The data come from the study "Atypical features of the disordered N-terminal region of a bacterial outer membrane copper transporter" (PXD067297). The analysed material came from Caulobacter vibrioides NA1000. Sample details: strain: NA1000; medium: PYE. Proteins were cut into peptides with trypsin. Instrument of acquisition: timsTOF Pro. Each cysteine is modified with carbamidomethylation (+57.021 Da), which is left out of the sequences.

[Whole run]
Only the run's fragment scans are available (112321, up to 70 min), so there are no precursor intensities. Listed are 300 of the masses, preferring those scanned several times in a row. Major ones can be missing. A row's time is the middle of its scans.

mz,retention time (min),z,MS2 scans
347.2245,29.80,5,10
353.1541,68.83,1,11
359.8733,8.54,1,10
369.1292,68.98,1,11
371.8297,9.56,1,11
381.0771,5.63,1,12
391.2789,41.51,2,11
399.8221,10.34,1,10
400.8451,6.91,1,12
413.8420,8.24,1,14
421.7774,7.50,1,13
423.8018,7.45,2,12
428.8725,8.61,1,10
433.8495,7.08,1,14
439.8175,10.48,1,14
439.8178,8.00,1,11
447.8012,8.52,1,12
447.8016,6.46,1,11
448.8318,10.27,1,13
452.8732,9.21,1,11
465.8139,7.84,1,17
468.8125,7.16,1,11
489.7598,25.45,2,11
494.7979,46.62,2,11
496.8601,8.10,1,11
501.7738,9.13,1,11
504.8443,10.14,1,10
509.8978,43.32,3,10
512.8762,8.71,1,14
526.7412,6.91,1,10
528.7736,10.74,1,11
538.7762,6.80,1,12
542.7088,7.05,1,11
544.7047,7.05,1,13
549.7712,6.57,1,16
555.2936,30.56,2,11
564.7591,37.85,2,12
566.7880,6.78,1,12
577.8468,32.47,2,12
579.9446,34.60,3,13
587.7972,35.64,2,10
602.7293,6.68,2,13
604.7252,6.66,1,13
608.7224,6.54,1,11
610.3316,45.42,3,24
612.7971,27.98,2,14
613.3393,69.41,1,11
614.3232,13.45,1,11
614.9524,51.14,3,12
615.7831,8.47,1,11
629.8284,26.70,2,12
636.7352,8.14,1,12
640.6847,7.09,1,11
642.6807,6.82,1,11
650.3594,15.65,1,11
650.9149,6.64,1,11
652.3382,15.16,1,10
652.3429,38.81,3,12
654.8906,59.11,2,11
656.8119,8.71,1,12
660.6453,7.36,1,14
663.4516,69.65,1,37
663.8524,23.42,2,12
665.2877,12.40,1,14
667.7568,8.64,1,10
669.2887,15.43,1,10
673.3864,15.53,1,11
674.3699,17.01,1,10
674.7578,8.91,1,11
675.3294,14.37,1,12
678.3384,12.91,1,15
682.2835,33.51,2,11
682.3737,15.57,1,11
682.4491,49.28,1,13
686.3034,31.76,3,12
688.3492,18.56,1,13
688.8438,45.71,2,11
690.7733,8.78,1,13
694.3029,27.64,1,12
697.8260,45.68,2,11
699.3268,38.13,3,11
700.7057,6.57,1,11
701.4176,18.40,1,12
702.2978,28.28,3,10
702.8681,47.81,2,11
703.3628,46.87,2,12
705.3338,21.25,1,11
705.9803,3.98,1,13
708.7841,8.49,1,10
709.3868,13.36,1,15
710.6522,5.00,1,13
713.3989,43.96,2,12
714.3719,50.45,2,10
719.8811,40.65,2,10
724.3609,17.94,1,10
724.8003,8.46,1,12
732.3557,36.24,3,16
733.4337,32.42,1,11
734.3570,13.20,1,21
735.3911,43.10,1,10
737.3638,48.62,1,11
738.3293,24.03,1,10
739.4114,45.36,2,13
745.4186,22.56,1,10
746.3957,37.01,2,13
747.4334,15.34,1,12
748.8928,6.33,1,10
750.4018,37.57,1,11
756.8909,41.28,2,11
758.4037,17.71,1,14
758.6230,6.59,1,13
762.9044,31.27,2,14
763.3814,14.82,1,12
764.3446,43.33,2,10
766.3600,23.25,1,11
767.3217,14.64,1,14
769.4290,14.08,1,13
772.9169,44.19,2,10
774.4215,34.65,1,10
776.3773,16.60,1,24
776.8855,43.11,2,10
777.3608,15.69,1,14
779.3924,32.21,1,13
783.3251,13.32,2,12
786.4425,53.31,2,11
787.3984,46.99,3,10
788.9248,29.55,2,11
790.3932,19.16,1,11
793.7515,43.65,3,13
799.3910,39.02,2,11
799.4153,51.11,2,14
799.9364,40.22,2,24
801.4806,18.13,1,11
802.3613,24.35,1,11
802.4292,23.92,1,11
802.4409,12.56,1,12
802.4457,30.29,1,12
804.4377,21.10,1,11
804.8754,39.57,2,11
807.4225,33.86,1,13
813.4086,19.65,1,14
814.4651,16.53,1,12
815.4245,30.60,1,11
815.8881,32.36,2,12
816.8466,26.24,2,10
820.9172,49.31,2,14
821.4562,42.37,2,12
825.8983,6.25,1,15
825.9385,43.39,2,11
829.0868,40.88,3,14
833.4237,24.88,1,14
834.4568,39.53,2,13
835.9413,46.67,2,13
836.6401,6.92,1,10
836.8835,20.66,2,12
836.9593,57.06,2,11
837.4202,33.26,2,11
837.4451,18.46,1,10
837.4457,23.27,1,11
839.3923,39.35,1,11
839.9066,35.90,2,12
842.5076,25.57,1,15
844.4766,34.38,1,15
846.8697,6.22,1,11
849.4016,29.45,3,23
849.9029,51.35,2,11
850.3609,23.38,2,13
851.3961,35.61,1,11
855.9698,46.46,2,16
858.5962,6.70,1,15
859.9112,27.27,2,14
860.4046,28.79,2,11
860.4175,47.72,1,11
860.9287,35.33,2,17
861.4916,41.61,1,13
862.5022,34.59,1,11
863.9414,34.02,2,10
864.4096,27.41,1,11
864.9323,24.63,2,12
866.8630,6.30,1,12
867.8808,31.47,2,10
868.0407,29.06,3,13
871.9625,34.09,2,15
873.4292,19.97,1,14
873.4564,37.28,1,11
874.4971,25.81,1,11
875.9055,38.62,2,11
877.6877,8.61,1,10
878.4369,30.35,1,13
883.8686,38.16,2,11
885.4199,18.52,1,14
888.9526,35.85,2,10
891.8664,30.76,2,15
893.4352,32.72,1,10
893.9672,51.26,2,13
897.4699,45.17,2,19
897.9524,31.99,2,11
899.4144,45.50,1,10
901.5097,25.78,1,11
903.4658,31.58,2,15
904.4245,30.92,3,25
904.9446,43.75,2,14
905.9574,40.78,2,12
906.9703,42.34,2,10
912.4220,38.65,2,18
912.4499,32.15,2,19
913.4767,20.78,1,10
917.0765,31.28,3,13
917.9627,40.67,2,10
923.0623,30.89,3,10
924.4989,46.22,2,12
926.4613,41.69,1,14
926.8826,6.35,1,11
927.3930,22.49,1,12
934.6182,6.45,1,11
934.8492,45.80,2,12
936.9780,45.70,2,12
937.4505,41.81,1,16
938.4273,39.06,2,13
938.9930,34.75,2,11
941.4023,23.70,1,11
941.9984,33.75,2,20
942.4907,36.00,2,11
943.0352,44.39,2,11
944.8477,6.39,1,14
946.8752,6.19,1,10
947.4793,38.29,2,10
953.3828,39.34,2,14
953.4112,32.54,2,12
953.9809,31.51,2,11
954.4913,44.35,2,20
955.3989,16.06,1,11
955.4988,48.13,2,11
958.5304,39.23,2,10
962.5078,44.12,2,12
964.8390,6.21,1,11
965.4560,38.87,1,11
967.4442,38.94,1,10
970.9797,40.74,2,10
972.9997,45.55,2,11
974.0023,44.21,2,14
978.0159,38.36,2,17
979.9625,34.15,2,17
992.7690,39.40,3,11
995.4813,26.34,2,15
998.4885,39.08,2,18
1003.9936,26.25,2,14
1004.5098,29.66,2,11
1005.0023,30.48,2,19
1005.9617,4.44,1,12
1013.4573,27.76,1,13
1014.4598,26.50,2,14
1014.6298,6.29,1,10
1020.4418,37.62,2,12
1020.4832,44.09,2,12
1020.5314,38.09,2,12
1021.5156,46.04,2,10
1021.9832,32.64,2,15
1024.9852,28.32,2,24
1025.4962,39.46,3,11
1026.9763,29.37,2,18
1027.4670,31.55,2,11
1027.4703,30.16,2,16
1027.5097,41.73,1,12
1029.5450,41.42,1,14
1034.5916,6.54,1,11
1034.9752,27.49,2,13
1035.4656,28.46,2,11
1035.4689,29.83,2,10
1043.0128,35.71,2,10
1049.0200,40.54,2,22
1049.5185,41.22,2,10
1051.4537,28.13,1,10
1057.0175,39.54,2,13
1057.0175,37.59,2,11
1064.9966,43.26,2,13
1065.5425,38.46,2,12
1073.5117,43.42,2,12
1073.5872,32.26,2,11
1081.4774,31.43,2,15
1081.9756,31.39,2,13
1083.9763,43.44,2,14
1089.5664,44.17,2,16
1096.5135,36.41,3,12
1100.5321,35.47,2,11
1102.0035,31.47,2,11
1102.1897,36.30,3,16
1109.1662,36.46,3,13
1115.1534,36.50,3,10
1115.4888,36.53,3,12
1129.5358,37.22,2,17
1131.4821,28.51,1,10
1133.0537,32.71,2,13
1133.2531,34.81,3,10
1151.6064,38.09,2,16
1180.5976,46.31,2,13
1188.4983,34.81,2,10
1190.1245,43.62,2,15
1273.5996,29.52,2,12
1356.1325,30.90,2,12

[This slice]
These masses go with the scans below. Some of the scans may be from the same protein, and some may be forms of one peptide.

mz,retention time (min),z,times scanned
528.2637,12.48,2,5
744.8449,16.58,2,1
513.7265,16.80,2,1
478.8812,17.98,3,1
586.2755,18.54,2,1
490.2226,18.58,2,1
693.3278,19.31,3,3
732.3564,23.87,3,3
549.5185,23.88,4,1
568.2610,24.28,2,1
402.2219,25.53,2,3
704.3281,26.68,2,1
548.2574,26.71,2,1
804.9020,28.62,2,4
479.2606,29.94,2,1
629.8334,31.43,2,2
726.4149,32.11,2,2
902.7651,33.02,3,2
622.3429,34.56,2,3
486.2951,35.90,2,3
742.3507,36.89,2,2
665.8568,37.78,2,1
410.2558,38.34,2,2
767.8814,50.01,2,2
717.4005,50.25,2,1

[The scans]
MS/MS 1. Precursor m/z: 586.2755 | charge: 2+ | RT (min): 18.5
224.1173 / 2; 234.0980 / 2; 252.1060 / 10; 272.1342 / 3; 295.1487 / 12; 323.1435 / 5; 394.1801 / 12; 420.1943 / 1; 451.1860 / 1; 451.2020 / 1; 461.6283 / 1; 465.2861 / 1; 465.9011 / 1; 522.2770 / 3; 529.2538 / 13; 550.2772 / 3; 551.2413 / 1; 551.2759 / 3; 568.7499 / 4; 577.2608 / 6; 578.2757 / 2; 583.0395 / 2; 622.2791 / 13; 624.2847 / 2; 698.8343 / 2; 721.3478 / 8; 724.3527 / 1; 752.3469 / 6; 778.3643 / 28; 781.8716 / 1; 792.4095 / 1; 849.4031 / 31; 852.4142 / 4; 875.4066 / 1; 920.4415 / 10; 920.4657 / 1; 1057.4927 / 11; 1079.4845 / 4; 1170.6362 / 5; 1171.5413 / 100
Best hit: GGHAAGVAMMNR
How sure: 0.99
From: L-methionine gamma-lyase (CCNA_03271, A0A0H3CCV9)
Fragment annotation: a3 (224.1173); b3-H2O (234.0980); b3 (252.1060); y2-NH3 (272.1342); a4 (295.1487); b4 (323.1435); b5 (394.1801); y3 (420.1943); b6 (451.2020); a7 (522.2770); y10^2+ (529.2538); b7 (550.2772); y4 (551.2413); precursor-H2O^2+ (577.2608); y5 (622.2791); y6 (721.3478); a9 (724.3527); b9 (752.3469); y7 (778.3643); y8 (849.4031); y9 (920.4415); y10 (1057.4927); precursor (1171.5413)

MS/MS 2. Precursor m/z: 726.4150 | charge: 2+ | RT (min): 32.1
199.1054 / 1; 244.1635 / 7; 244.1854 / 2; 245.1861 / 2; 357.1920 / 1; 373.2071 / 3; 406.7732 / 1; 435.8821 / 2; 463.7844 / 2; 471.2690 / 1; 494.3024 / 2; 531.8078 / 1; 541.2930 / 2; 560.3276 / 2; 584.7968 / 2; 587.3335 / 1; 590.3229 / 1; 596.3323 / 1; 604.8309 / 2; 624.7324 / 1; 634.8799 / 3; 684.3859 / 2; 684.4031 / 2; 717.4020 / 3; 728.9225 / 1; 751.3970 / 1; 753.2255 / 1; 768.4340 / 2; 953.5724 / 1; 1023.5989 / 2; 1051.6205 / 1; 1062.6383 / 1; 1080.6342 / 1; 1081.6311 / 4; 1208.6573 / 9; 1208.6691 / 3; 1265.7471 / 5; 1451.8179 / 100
Best hit: ADALGALRPTLEPK
How sure: 0.99
From: Cysteine--tRNA ligase (cysS, B8GZS3)
Fragment annotation: y2 (244.1635); y3 (373.2071); y5 (587.3335); b12^2+ (604.8309); y6 (684.3859); precursor-H2O^2+ (717.4020); b8-NH3 (751.3970); b8 (768.4340); y8 (953.5724); y10 (1081.6311); b12 (1208.6691); y12 (1265.7471); precursor (1451.8179)

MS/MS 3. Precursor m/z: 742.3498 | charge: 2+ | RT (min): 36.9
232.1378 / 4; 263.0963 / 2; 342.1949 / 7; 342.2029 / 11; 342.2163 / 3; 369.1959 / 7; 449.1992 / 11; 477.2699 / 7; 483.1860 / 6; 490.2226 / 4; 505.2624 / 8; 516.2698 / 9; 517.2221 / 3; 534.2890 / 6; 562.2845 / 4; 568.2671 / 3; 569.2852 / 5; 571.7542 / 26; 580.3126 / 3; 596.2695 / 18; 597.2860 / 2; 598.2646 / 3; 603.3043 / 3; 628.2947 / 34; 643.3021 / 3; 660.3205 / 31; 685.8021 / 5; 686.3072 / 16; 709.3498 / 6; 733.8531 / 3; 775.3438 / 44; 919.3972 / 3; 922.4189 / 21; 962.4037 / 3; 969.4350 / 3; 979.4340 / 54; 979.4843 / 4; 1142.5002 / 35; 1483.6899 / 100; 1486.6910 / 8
Best hit: IDIYGFDGSFHGR
How sure: 0.99
From: Acetylornithine aminotransferase 2 (argD2, Q9A652)
Fragment annotation: y2 (232.1378); b3 (342.2029); y3 (369.1959); int(DIYG) (449.1992); a4 (477.2699); int(YGFD) (483.1860); y9^2+ (490.2226); b4 (505.2624); y4 (516.2698); a5 (534.2890); b5 (562.2845); y10^2+ (571.7542); y5 (603.3043); y11^2+ (628.2947); y6-NH3 (643.3021); y6 (660.3205); y12^2+ (685.8021); b6 (709.3498); precursor-NH3^2+ (733.8531); y7 (775.3438); y8 (922.4189); y9-NH3 (962.4037); y9 (979.4340); y10 (1142.5002); precursor (1483.6899)

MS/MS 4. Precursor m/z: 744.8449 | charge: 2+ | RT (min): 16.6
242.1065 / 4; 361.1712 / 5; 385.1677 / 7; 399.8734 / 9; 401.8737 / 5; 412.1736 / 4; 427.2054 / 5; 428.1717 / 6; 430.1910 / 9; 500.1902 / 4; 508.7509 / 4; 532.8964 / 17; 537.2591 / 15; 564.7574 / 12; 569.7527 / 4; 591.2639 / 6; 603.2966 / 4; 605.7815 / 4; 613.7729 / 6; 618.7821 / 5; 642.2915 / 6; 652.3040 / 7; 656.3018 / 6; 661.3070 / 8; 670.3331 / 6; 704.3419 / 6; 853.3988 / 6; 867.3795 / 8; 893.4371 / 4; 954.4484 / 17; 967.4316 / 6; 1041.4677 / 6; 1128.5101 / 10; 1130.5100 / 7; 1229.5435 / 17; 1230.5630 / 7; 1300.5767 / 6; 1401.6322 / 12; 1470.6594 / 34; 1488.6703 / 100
Best hit: STATSSTTSQHHIM
How sure: 0.99
From: Acetylornithine aminotransferase 2 (argD2, Q9A652)
Fragment annotation: b4 (361.1712); y7^2+ (427.2054); b5-H2O (430.1910); y4 (537.2591); y10^2+ (564.7574); b12^2+ (613.7729); y12-NH3^2+ (642.2915); b13-H2O^2+ (661.3070); y7 (853.3988); y8 (954.4484); y9 (1041.4677); y10 (1128.5101); y11 (1229.5435); y12 (1300.5767); y13 (1401.6322); precursor (1488.6703)

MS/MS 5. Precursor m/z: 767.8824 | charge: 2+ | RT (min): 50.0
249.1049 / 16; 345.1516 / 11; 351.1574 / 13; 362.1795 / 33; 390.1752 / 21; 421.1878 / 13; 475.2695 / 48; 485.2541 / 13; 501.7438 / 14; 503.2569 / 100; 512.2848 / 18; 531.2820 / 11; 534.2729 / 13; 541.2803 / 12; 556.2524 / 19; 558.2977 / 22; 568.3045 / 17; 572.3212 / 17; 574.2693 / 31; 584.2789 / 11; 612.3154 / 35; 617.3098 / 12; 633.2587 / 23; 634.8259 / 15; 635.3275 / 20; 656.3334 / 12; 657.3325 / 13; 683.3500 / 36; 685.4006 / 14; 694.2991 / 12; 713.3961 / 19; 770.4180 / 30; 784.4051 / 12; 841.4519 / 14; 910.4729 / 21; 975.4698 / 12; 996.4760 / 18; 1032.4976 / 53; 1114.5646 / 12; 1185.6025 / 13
Best hit: ALGGGFPIGACLATTE
How sure: 0.99
From: Acetylornithine aminotransferase 2 (argD2, Q9A652)
Fragment annotation: y2 (249.1049); y4 (421.1878); b6-H2O (485.2541); b6 (503.2569); y5 (534.2729); int(PIGACL) (612.3154); a8 (685.4006); y6 (694.2991); b8 (713.3961); b9 (770.4180); b10 (841.4519); y10 (1032.4976); b12 (1114.5646); b13 (1185.6025)

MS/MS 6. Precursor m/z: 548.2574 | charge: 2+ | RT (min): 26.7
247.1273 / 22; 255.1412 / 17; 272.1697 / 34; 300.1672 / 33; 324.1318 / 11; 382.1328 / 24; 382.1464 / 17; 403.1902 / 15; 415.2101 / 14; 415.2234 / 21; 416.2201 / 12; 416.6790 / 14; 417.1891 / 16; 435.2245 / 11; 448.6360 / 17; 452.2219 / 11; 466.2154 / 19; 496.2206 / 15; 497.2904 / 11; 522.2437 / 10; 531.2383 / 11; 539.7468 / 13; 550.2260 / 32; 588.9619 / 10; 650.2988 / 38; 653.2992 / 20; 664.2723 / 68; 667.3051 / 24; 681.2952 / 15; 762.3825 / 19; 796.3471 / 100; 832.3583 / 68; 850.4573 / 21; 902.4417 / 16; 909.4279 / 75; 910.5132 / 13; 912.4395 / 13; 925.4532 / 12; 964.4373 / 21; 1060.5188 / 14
Best hit: WLEDHPAVE
How sure: 0.99
From: L-methionine gamma-lyase (CCNA_03271, A0A0H3CCV9)
Fragment annotation: y2 (247.1273); b2 (300.1672); int(EDH) (382.1328); y4 (415.2234); precursor-NH3^2+ (539.7468); a5 (653.2992); y6 (667.3051); b5 (681.2952); y7 (796.3471); y8 (909.4279)

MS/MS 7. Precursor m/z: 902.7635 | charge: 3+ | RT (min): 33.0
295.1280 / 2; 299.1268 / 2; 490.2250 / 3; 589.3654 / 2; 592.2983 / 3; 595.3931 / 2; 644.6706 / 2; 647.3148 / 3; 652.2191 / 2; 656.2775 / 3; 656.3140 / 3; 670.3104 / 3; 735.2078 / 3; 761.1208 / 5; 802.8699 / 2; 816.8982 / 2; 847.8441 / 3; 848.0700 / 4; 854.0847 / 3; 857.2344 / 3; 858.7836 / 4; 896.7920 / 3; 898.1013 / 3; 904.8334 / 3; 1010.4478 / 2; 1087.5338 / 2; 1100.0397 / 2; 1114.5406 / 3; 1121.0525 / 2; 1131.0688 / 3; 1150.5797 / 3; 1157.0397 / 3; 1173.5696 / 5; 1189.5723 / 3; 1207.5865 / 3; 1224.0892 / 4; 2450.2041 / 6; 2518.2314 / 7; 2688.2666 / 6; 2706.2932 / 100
Best hit: STATSSTTSQHHIMGVYNRAPLAFE
How sure: 0.90
From: Acetylornithine aminotransferase 2 (argD2, Q9A652)
Fragment annotation: y2 (295.1280); b13^2+ (670.3104); b21^2+ (1114.5406); y20-H2O^2+ (1121.0525); y21^2+ (1173.5696); y22^2+ (1224.0892); y23 (2518.2314); precursor (2706.2932)

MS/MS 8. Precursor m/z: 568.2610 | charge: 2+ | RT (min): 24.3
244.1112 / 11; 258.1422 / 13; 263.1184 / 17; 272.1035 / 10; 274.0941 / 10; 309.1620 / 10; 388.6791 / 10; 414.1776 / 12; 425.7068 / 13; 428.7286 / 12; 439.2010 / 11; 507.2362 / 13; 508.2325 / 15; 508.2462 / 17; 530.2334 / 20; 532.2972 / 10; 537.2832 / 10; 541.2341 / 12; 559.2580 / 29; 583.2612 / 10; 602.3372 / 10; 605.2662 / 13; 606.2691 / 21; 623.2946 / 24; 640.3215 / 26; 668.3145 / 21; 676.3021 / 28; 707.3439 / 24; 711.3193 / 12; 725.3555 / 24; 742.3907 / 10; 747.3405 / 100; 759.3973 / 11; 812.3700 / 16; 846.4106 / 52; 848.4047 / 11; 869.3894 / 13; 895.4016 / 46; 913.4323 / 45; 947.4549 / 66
Best hit: GMTVAAHGSTFG
How sure: 0.99
From: Acetylornithine aminotransferase 2 (argD2, Q9A652)
Fragment annotation: b3-H2O (272.1035); precursor-H2O^2+ (559.2580); y6 (605.2662); a7 (640.3215); b7 (668.3145); y7 (676.3021); y8 (747.3405); b9 (812.3700); y9 (846.4106); b10-H2O (895.4016); y10 (947.4549)

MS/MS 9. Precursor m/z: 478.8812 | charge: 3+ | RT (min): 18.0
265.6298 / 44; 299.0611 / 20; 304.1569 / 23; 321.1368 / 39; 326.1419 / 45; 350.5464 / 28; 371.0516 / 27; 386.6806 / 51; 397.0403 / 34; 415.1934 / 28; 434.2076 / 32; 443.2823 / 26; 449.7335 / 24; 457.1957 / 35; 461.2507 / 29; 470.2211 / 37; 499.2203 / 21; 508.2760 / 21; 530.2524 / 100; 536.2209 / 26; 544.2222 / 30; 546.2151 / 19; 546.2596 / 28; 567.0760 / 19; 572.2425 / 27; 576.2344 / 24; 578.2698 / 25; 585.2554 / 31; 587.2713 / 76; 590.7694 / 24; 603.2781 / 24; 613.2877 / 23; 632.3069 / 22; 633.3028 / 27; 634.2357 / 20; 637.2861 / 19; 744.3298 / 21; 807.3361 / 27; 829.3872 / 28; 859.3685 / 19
Best hit: SMTHSPYTPEER
How sure: 0.70
From: L-methionine gamma-lyase (CCNA_03271, A0A0H3CCV9), if the peptide is right
Fragment annotation: y4^2+ (265.6298); y2 (304.1569); b6^2+ (321.1368); int(THS) (326.1419); y3-H2O (415.1934); y4 (530.2524); y5-H2O (613.2877)

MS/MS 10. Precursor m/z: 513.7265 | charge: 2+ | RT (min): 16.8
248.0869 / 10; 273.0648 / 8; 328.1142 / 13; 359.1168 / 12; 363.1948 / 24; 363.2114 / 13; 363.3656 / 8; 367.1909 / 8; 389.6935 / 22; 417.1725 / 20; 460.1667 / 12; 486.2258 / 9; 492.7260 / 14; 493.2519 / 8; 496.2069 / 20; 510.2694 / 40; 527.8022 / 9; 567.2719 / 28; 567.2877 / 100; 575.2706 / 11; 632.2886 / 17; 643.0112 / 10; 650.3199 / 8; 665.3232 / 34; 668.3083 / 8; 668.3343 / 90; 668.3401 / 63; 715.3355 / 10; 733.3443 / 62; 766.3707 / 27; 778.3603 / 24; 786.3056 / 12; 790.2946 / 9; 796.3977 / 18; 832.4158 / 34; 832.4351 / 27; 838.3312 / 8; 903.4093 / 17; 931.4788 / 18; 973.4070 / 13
Best hit: DDQTGFSTR
How sure: 0.99
From: L-methionine gamma-lyase (CCNA_03271, A0A0H3CCV9)
Fragment annotation: b3 (359.1168); y3 (363.1948); y7-H2O^2+ (389.6935); b4 (460.1667); y4 (510.2694); y5 (567.2877); y6-H2O (650.3199); y6 (668.3343); y7 (796.3977)

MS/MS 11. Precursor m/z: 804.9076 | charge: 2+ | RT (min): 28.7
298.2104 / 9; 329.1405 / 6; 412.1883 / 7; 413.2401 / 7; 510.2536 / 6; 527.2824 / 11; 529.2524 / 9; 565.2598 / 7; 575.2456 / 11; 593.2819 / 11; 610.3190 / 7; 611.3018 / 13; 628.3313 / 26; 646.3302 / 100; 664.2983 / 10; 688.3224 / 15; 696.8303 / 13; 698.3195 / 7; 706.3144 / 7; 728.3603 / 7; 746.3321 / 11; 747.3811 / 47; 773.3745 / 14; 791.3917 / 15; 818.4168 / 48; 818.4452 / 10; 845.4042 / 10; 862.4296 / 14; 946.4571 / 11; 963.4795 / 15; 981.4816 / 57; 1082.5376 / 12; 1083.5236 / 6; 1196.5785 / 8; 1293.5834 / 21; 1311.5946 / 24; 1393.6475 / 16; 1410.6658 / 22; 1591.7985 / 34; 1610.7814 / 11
Best hit: VVVDNTYATPCLTR
How sure: 0.99
From: L-methionine gamma-lyase (CCNA_03271, A0A0H3CCV9)
Fragment annotation: b3 (298.2104); b4 (413.2401); b5-NH3 (510.2536); b5 (527.2824); b6-H2O (610.3190); b6-NH3 (611.3018); b6 (628.3313); y5 (646.3302); y12-H2O^2+ (696.8303); y6 (747.3811); b7-H2O (773.3745); b7 (791.3917); y7 (818.4168); b8-NH3 (845.4042); b8 (862.4296); b9-NH3 (946.4571); b9 (963.4795); y8 (981.4816); y9 (1082.5376); y10 (1196.5785); y11-H2O (1293.5834); y11 (1311.5946); y12-NH3 (1393.6475); y12 (1410.6658)

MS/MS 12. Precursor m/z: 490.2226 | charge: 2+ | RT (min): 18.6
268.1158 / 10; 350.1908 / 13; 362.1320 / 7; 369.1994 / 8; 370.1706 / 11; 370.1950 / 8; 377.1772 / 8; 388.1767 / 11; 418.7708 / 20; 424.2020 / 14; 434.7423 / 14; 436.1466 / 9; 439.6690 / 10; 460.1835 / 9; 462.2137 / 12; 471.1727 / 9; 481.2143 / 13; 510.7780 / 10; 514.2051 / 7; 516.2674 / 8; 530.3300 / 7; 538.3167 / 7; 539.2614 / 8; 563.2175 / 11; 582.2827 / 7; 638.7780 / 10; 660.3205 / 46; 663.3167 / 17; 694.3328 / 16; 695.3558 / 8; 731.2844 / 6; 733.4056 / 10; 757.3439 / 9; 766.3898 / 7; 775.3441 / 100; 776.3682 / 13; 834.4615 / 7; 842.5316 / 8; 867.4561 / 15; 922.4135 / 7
Compared with scan 3, this peptide measures about 504.25 Da lighter. The peaks in common include that scan's y3, y4, y6, y7 and y8.
Best hit: GFDGSFHGR
How sure: 0.99
From: Acetylornithine aminotransferase 2 (argD2, Q9A652)
Fragment annotation: y3 (369.1994); y7^2+ (388.1767); precursor-H2O^2+ (481.2143); y4 (516.2674); y6 (660.3205); y7-H2O (757.3439); y7 (775.3441); y8 (922.4135)

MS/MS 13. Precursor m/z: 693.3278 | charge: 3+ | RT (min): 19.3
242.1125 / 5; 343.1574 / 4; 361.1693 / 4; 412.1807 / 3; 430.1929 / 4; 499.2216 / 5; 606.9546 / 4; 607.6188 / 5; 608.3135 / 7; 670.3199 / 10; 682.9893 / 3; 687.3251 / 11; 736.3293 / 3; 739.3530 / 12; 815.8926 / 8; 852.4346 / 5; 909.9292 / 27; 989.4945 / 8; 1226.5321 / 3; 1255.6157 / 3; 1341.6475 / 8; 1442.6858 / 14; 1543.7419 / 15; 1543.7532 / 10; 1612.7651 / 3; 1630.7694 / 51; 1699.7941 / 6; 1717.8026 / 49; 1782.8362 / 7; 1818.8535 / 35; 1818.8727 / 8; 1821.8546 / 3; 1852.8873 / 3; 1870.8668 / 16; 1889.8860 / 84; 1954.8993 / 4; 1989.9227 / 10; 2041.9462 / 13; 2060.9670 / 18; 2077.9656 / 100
Compared with scan 4, the neutral mass is about 589.29 Da heavier. Shared peaks include scan 4's b4. Shifted by that mass: scan 4's y7 to 1442.6858 (y12 here), y8 to 1543.7419 (y13 here), y9 to 1630.7694 (y14 here), y10 to 1717.8026 (y15 here), y11 to 1818.8535 (y16 here).
Best hit: STATSSTTSQHHIMGVYNR
How sure: 0.99
From: Acetylornithine aminotransferase 2 (argD2, Q9A652)
Fragment annotation: b3-H2O (242.1125); b4-H2O (343.1574); b4 (361.1693); b5-H2O (430.1929); y16^3+ (606.9546); y5 (608.3135); b13^2+ (670.3199); precursor-H2O^3+ (687.3251); y6 (739.3530); y14^2+ (815.8926); y7 (852.4346); y16^2+ (909.9292); y8 (989.4945); b12 (1226.5321); y11 (1341.6475); y12 (1442.6858); y13 (1543.7419); y14-H2O (1612.7651); y14 (1630.7694); y15-H2O (1699.7941); y15 (1717.8026); y16 (1818.8535); y17 (1889.8860); precursor (2077.9656)

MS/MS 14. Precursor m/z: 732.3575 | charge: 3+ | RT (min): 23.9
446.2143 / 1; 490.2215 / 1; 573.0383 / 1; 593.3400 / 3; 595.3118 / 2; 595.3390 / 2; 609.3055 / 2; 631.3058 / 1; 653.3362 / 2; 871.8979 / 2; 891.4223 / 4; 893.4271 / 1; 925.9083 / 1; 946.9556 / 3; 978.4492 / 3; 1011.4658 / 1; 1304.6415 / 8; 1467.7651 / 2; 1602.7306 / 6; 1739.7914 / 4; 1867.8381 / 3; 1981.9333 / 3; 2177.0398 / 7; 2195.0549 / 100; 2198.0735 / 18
Best hit: TLIQHPASMTHSPYTPEER
How sure: 0.90
From: L-methionine gamma-lyase (CCNA_03271, A0A0H3CCV9)
Fragment annotation: y7^2+ (446.2143); b5 (593.3400); b11^2+ (609.3055); y5 (631.3058); y7 (891.4223); y16-NH3^2+ (925.9083); y8 (978.4492); b12 (1304.6415); y14 (1602.7306); y15 (1739.7914); y16 (1867.8381); precursor (2195.0549)

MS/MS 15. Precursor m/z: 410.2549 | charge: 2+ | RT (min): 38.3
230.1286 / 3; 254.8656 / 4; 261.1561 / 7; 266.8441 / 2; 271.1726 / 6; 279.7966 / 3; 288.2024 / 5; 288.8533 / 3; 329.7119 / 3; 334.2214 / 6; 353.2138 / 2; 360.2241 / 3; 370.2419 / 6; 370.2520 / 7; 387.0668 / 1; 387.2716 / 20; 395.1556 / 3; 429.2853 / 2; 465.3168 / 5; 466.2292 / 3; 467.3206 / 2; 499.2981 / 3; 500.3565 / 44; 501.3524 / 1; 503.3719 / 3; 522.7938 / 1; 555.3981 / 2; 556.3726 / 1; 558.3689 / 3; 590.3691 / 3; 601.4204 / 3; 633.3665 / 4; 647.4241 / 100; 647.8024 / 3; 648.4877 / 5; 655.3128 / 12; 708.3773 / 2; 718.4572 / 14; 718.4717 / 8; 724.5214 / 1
Best hit: TAFLVLR
How sure: 0.99
From: L-methionine gamma-lyase (CCNA_03271, A0A0H3CCV9)
Fragment annotation: y2-NH3 (271.1726); y2 (288.2024); y3-NH3 (370.2419); y3 (387.2716); y4 (500.3565); y5 (647.4241); y6 (718.4572)

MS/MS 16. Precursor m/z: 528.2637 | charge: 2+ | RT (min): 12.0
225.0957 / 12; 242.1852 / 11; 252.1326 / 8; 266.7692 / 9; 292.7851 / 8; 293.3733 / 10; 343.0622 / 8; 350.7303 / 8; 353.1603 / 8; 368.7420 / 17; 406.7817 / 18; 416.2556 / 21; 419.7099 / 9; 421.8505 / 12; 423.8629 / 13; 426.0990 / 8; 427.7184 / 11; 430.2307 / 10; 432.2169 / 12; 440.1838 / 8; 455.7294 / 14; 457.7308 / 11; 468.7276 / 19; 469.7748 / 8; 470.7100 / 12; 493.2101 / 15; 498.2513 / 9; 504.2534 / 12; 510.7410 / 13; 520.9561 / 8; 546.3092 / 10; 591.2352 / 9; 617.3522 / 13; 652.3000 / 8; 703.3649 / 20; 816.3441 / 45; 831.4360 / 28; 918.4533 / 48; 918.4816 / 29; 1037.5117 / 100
Best hit: HSQSAQ(deam)AVAR
How sure: 0.98
From: L-methionine gamma-lyase (CCNA_03271, A0A0H3CCV9)
Fragment annotation: b2 (225.0957); y4 (416.2556); b4 (440.1838); b5-H2O (493.2101); y7 (703.3649); y9 (918.4533)

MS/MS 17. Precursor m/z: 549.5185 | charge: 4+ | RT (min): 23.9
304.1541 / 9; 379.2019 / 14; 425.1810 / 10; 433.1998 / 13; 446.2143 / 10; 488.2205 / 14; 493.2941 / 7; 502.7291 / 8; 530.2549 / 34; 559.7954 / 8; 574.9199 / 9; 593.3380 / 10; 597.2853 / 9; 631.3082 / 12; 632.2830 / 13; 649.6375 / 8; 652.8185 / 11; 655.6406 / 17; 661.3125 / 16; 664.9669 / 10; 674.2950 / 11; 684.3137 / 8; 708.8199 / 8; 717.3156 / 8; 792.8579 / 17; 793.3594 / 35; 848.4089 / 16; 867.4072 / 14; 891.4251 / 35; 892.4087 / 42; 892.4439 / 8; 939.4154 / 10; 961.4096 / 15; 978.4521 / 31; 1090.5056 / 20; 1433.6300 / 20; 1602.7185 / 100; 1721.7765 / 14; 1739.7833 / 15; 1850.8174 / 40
Same neutral mass as scan 14, at another charge and at about the same time. Shared peaks include scan 14's b5, y5, y7, y7^2+, y8, y14 and y15.
Best hit: TLIQHPASMTHSPYTPEER
How sure: 0.90
From: L-methionine gamma-lyase (CCNA_03271, A0A0H3CCV9)
Fragment annotation: y3 (433.1998); y7^2+ (446.2143); y4 (530.2549); b5 (593.3380); y5 (631.3082); b12^2+ (652.8185); y11^2+ (674.2950); y12-H2O^2+ (708.8199); y14-H2O^2+ (792.8579); y14-NH3^2+ (793.3594); y7 (891.4251); y8-NH3 (961.4096); y8 (978.4521); y14 (1602.7185); y15-H2O (1721.7765); y15 (1739.7833); y16-NH3 (1850.8174)

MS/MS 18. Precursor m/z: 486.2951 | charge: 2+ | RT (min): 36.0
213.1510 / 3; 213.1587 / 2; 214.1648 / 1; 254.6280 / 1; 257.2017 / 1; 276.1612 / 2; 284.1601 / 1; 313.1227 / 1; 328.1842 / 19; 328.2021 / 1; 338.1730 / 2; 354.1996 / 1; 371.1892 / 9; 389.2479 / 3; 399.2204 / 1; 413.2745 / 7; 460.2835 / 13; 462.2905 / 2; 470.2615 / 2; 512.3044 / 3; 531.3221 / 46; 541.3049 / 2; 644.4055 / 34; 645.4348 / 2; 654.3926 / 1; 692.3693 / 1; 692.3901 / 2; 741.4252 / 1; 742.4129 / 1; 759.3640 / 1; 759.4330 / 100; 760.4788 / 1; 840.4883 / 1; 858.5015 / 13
Best hit: LVDIAAITR
How sure: 0.99
From: L-methionine gamma-lyase (CCNA_03271, A0A0H3CCV9)
Fragment annotation: b2 (213.1587); y2 (276.1612); b3 (328.1842); int(DIAA) (371.1892); y3 (389.2479); int(VDIA) (399.2204); y4 (460.2835); b5 (512.3044); y5 (531.3221); y6 (644.4055); y7-H2O (741.4252); y7 (759.4330); y8-H2O (840.4883); y8 (858.5015)

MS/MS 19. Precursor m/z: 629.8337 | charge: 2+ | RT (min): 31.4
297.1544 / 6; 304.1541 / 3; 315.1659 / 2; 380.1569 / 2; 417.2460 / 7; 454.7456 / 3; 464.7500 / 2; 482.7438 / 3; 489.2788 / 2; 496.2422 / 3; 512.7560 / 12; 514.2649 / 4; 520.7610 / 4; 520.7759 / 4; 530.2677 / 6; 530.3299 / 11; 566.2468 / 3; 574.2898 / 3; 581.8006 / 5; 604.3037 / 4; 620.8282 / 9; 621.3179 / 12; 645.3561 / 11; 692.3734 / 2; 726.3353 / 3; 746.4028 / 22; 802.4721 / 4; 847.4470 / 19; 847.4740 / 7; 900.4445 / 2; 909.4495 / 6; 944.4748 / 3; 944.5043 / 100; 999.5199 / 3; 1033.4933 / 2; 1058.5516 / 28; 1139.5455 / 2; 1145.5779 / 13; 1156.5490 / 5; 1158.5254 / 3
Best hit: ISNPTTDLLER
How sure: 0.99
From: L-methionine gamma-lyase (CCNA_03271, A0A0H3CCV9)
Fragment annotation: b3-H2O (297.1544); b3 (315.1659); y3 (417.2460); b5-NH3 (496.2422); y9-H2O^2+ (520.7759); y4 (530.3299); precursor-H2O^2+ (620.8282); precursor-NH3^2+ (621.3179); y5 (645.3561); y6 (746.4028); y7 (847.4470); y8 (944.5043); y9 (1058.5516); y10 (1145.5779)

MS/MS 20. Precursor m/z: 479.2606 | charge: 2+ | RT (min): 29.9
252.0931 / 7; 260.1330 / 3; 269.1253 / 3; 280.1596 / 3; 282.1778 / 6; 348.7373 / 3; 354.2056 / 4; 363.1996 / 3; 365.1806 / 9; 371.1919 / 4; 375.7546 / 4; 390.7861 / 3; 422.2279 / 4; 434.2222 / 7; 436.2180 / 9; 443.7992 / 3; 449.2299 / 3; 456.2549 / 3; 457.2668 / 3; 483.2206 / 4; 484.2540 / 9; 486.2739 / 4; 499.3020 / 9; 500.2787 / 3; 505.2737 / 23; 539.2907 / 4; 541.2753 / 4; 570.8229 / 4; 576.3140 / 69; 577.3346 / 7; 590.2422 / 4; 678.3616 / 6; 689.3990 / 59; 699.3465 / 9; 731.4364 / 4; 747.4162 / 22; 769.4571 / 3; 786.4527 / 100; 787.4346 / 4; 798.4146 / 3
Best hit: GNPLAMAVGK
How sure: 0.70
From: Acetylornithine aminotransferase 2 (argD2, Q9A652), if the peptide is right
Fragment annotation: b3-NH3 (252.0931); b3 (269.1253); int(PLA) (282.1778); b4-NH3 (365.1806); b5-NH3 (436.2180); int(PLAMA) (484.2540); y5 (505.2737); y6 (576.3140); y7 (689.3990); y8 (786.4527)

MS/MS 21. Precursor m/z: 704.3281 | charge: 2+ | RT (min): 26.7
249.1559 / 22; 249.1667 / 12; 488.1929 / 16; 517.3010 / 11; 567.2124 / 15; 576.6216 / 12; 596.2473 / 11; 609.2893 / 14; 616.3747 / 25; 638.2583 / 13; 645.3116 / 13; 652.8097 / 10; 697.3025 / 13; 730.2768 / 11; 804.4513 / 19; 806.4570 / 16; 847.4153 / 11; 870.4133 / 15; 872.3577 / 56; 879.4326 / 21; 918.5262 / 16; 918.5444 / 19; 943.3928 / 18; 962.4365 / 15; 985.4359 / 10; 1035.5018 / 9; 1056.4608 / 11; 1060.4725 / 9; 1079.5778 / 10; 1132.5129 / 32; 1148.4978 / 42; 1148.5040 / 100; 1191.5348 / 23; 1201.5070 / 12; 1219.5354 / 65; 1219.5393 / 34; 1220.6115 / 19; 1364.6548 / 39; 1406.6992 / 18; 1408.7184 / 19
Best hit: YLAAYHQDADALG
How sure: 0.85
From: Cysteine--tRNA ligase (cysS, B8GZS3)
Fragment annotation: b7 (847.4153); b8 (962.4365); y10 (1060.4725); b10 (1148.4978); b11 (1219.5393)

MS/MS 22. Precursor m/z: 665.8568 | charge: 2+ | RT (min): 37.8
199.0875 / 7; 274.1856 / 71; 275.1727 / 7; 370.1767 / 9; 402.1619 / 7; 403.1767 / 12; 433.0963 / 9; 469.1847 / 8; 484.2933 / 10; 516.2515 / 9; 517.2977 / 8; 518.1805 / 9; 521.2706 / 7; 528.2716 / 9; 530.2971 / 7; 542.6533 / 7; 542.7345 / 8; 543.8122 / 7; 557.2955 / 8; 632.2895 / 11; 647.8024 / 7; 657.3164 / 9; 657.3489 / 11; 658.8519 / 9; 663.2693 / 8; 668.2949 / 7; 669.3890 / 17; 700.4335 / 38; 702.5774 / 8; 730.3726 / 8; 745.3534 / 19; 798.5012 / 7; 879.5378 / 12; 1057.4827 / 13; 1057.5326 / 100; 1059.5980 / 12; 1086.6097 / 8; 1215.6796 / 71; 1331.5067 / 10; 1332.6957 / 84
Best hit: DRFPDVIVDVR
How sure: 0.98
From: Acetylornithine aminotransferase 2 (argD2, Q9A652)
Fragment annotation: y2 (274.1856); b4 (516.2515); y9^2+ (530.2971); precursor-NH3^2+ (657.3489); y6 (700.4335); b9 (1057.5326); y9 (1059.5980); y10 (1215.6796)

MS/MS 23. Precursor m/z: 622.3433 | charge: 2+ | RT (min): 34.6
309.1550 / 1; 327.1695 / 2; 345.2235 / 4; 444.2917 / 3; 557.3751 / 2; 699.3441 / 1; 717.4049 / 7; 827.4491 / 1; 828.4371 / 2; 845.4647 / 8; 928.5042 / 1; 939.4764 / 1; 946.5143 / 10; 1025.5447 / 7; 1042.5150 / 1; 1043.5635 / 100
Best hit: SIPTQCLVGLR
How sure: 0.99
From: Acetylornithine aminotransferase 2 (argD2, Q9A652)
Fragment annotation: y3 (345.2235); y4 (444.2917); y5 (557.3751); int(PTQCLV) (699.3441); y6 (717.4049); y7-NH3 (828.4371); y7 (845.4647); y8-H2O (928.5042); y8 (946.5143); y9-H2O (1025.5447); y9 (1043.5635)

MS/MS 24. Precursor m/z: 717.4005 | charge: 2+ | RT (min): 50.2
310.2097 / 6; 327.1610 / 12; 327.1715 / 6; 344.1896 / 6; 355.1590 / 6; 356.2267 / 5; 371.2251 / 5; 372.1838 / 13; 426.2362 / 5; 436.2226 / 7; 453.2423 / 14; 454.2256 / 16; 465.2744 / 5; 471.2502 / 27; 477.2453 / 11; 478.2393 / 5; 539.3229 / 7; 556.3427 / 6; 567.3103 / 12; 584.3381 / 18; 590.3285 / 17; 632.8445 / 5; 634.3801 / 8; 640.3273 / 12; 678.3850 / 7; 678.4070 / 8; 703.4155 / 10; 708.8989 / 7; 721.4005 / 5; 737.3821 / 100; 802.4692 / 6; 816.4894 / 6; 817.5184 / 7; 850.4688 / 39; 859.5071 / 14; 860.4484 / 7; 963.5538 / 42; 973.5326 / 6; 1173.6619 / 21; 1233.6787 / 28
Best hit: SLGNVIIPHELLE
How sure: 0.99
From: Cysteine--tRNA ligase (cysS, B8GZS3)
Fragment annotation: a4 (344.1896); b4-NH3 (355.1590); b4 (372.1838); b5-H2O (453.2423); b5-NH3 (454.2256); b5 (471.2502); int(IPHE) (477.2453); a6 (556.3427); b6-NH3 (567.3103); b6 (584.3381); int(PHELL) (590.3285); y5 (640.3273); precursor-NH3^2+ (708.8989); y6 (737.3821); y7 (850.4688); y8 (963.5538); b11 (1173.6619); y11 (1233.6787)

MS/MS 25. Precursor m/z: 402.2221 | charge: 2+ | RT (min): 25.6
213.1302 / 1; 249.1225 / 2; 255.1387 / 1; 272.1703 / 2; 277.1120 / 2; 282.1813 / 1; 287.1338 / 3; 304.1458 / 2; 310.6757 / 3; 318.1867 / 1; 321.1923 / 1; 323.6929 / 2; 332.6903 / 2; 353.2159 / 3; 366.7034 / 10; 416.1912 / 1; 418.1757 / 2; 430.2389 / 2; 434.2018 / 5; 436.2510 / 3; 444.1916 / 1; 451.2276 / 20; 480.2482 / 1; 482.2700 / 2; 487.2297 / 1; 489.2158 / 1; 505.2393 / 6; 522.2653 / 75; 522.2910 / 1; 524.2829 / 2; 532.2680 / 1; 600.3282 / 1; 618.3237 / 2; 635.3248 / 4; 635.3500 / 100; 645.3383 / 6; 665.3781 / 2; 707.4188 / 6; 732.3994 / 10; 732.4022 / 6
Best hit: APLAFER
How sure: 0.99
From: Acetylornithine aminotransferase 2 (argD2, Q9A652)
Fragment annotation: b3 (282.1813); y2-NH3 (287.1338); b4 (353.2159); y6^2+ (366.7034); y3-NH3 (434.2018); y3 (451.2276); b5-H2O (482.2700); y4-NH3 (505.2393); y4 (522.2653); y5-NH3 (618.3237); y5 (635.3500); y6 (732.4022)

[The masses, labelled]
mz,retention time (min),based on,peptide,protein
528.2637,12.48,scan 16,HSQSAQ(deam)AVAR,L-methionine gamma-lyase (A0A0H3CCV9)
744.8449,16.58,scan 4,STATSSTTSQHHIM,argD2
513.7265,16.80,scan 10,DDQTGFSTR,L-methionine gamma-lyase (A0A0H3CCV9)
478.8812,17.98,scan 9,SMTHSPYTPEER (uncertain),"L-methionine gamma-lyase (A0A0H3CCV9), if the peptide is right"
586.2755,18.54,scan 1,GGHAAGVAMMNR,L-methionine gamma-lyase (A0A0H3CCV9)
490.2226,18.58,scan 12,GFDGSFHGR,argD2
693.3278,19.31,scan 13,STATSSTTSQHHIMGVYNR,argD2
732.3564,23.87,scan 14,TLIQHPASMTHSPYTPEER,L-methionine gamma-lyase (A0A0H3CCV9)
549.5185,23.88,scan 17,TLIQHPASMTHSPYTPEER,L-methionine gamma-lyase (A0A0H3CCV9)
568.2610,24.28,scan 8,GMTVAAHGSTFG,argD2
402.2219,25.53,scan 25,APLAFER,argD2
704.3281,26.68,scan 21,YLAAYHQDADALG,cysS
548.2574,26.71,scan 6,WLEDHPAVE,L-methionine gamma-lyase (A0A0H3CCV9)
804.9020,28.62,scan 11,VVVDNTYATPCLTR,L-methionine gamma-lyase (A0A0H3CCV9)
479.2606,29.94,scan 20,GNPLAMAVGK (uncertain),"argD2, if the peptide is right"
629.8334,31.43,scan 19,ISNPTTDLLER,L-methionine gamma-lyase (A0A0H3CCV9)
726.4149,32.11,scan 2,ADALGALRPTLEPK,cysS
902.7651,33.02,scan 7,STATSSTTSQHHIMGVYNRAPLAFE,argD2
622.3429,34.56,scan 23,SIPTQCLVGLR,argD2
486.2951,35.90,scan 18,LVDIAAITR,L-methionine gamma-lyase (A0A0H3CCV9)
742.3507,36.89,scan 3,IDIYGFDGSFHGR,argD2
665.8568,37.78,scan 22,DRFPDVIVDVR,argD2
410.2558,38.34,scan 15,TAFLVLR,L-methionine gamma-lyase (A0A0H3CCV9)
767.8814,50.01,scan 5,ALGGGFPIGACLATTE,argD2
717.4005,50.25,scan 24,SLGNVIIPHELLE,cysS

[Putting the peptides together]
- Scans 1, 6, 10, 11, 14, 15, 16, 17, 18 and 19: 9 peptides of L-methionine gamma-lyase (CCNA_03271, A0A0H3CCV9). These scans cover residues 3-11, 60-70, 164-172, 181-194, 249-255, 267-285, 318-329 and 344-362 of its 401 residues. Scan 9 may belong here too.
- Scans 2, 21 and 24: 3 peptides of Cysteine--tRNA ligase (cysS, B8GZS3). These scans cover residues 95-116 and 273-285 of its 463 residues.
- Scans 3, 4, 5, 7, 8, 12, 13, 22, 23 and 25: 10 peptides of Acetylornithine aminotransferase 2 (argD2, Q9A652). These scans cover residues 2-27, 129-141, 201-211, 255-270, 274-285 and 326-336 of its 405 residues. Scan 20 may belong here too.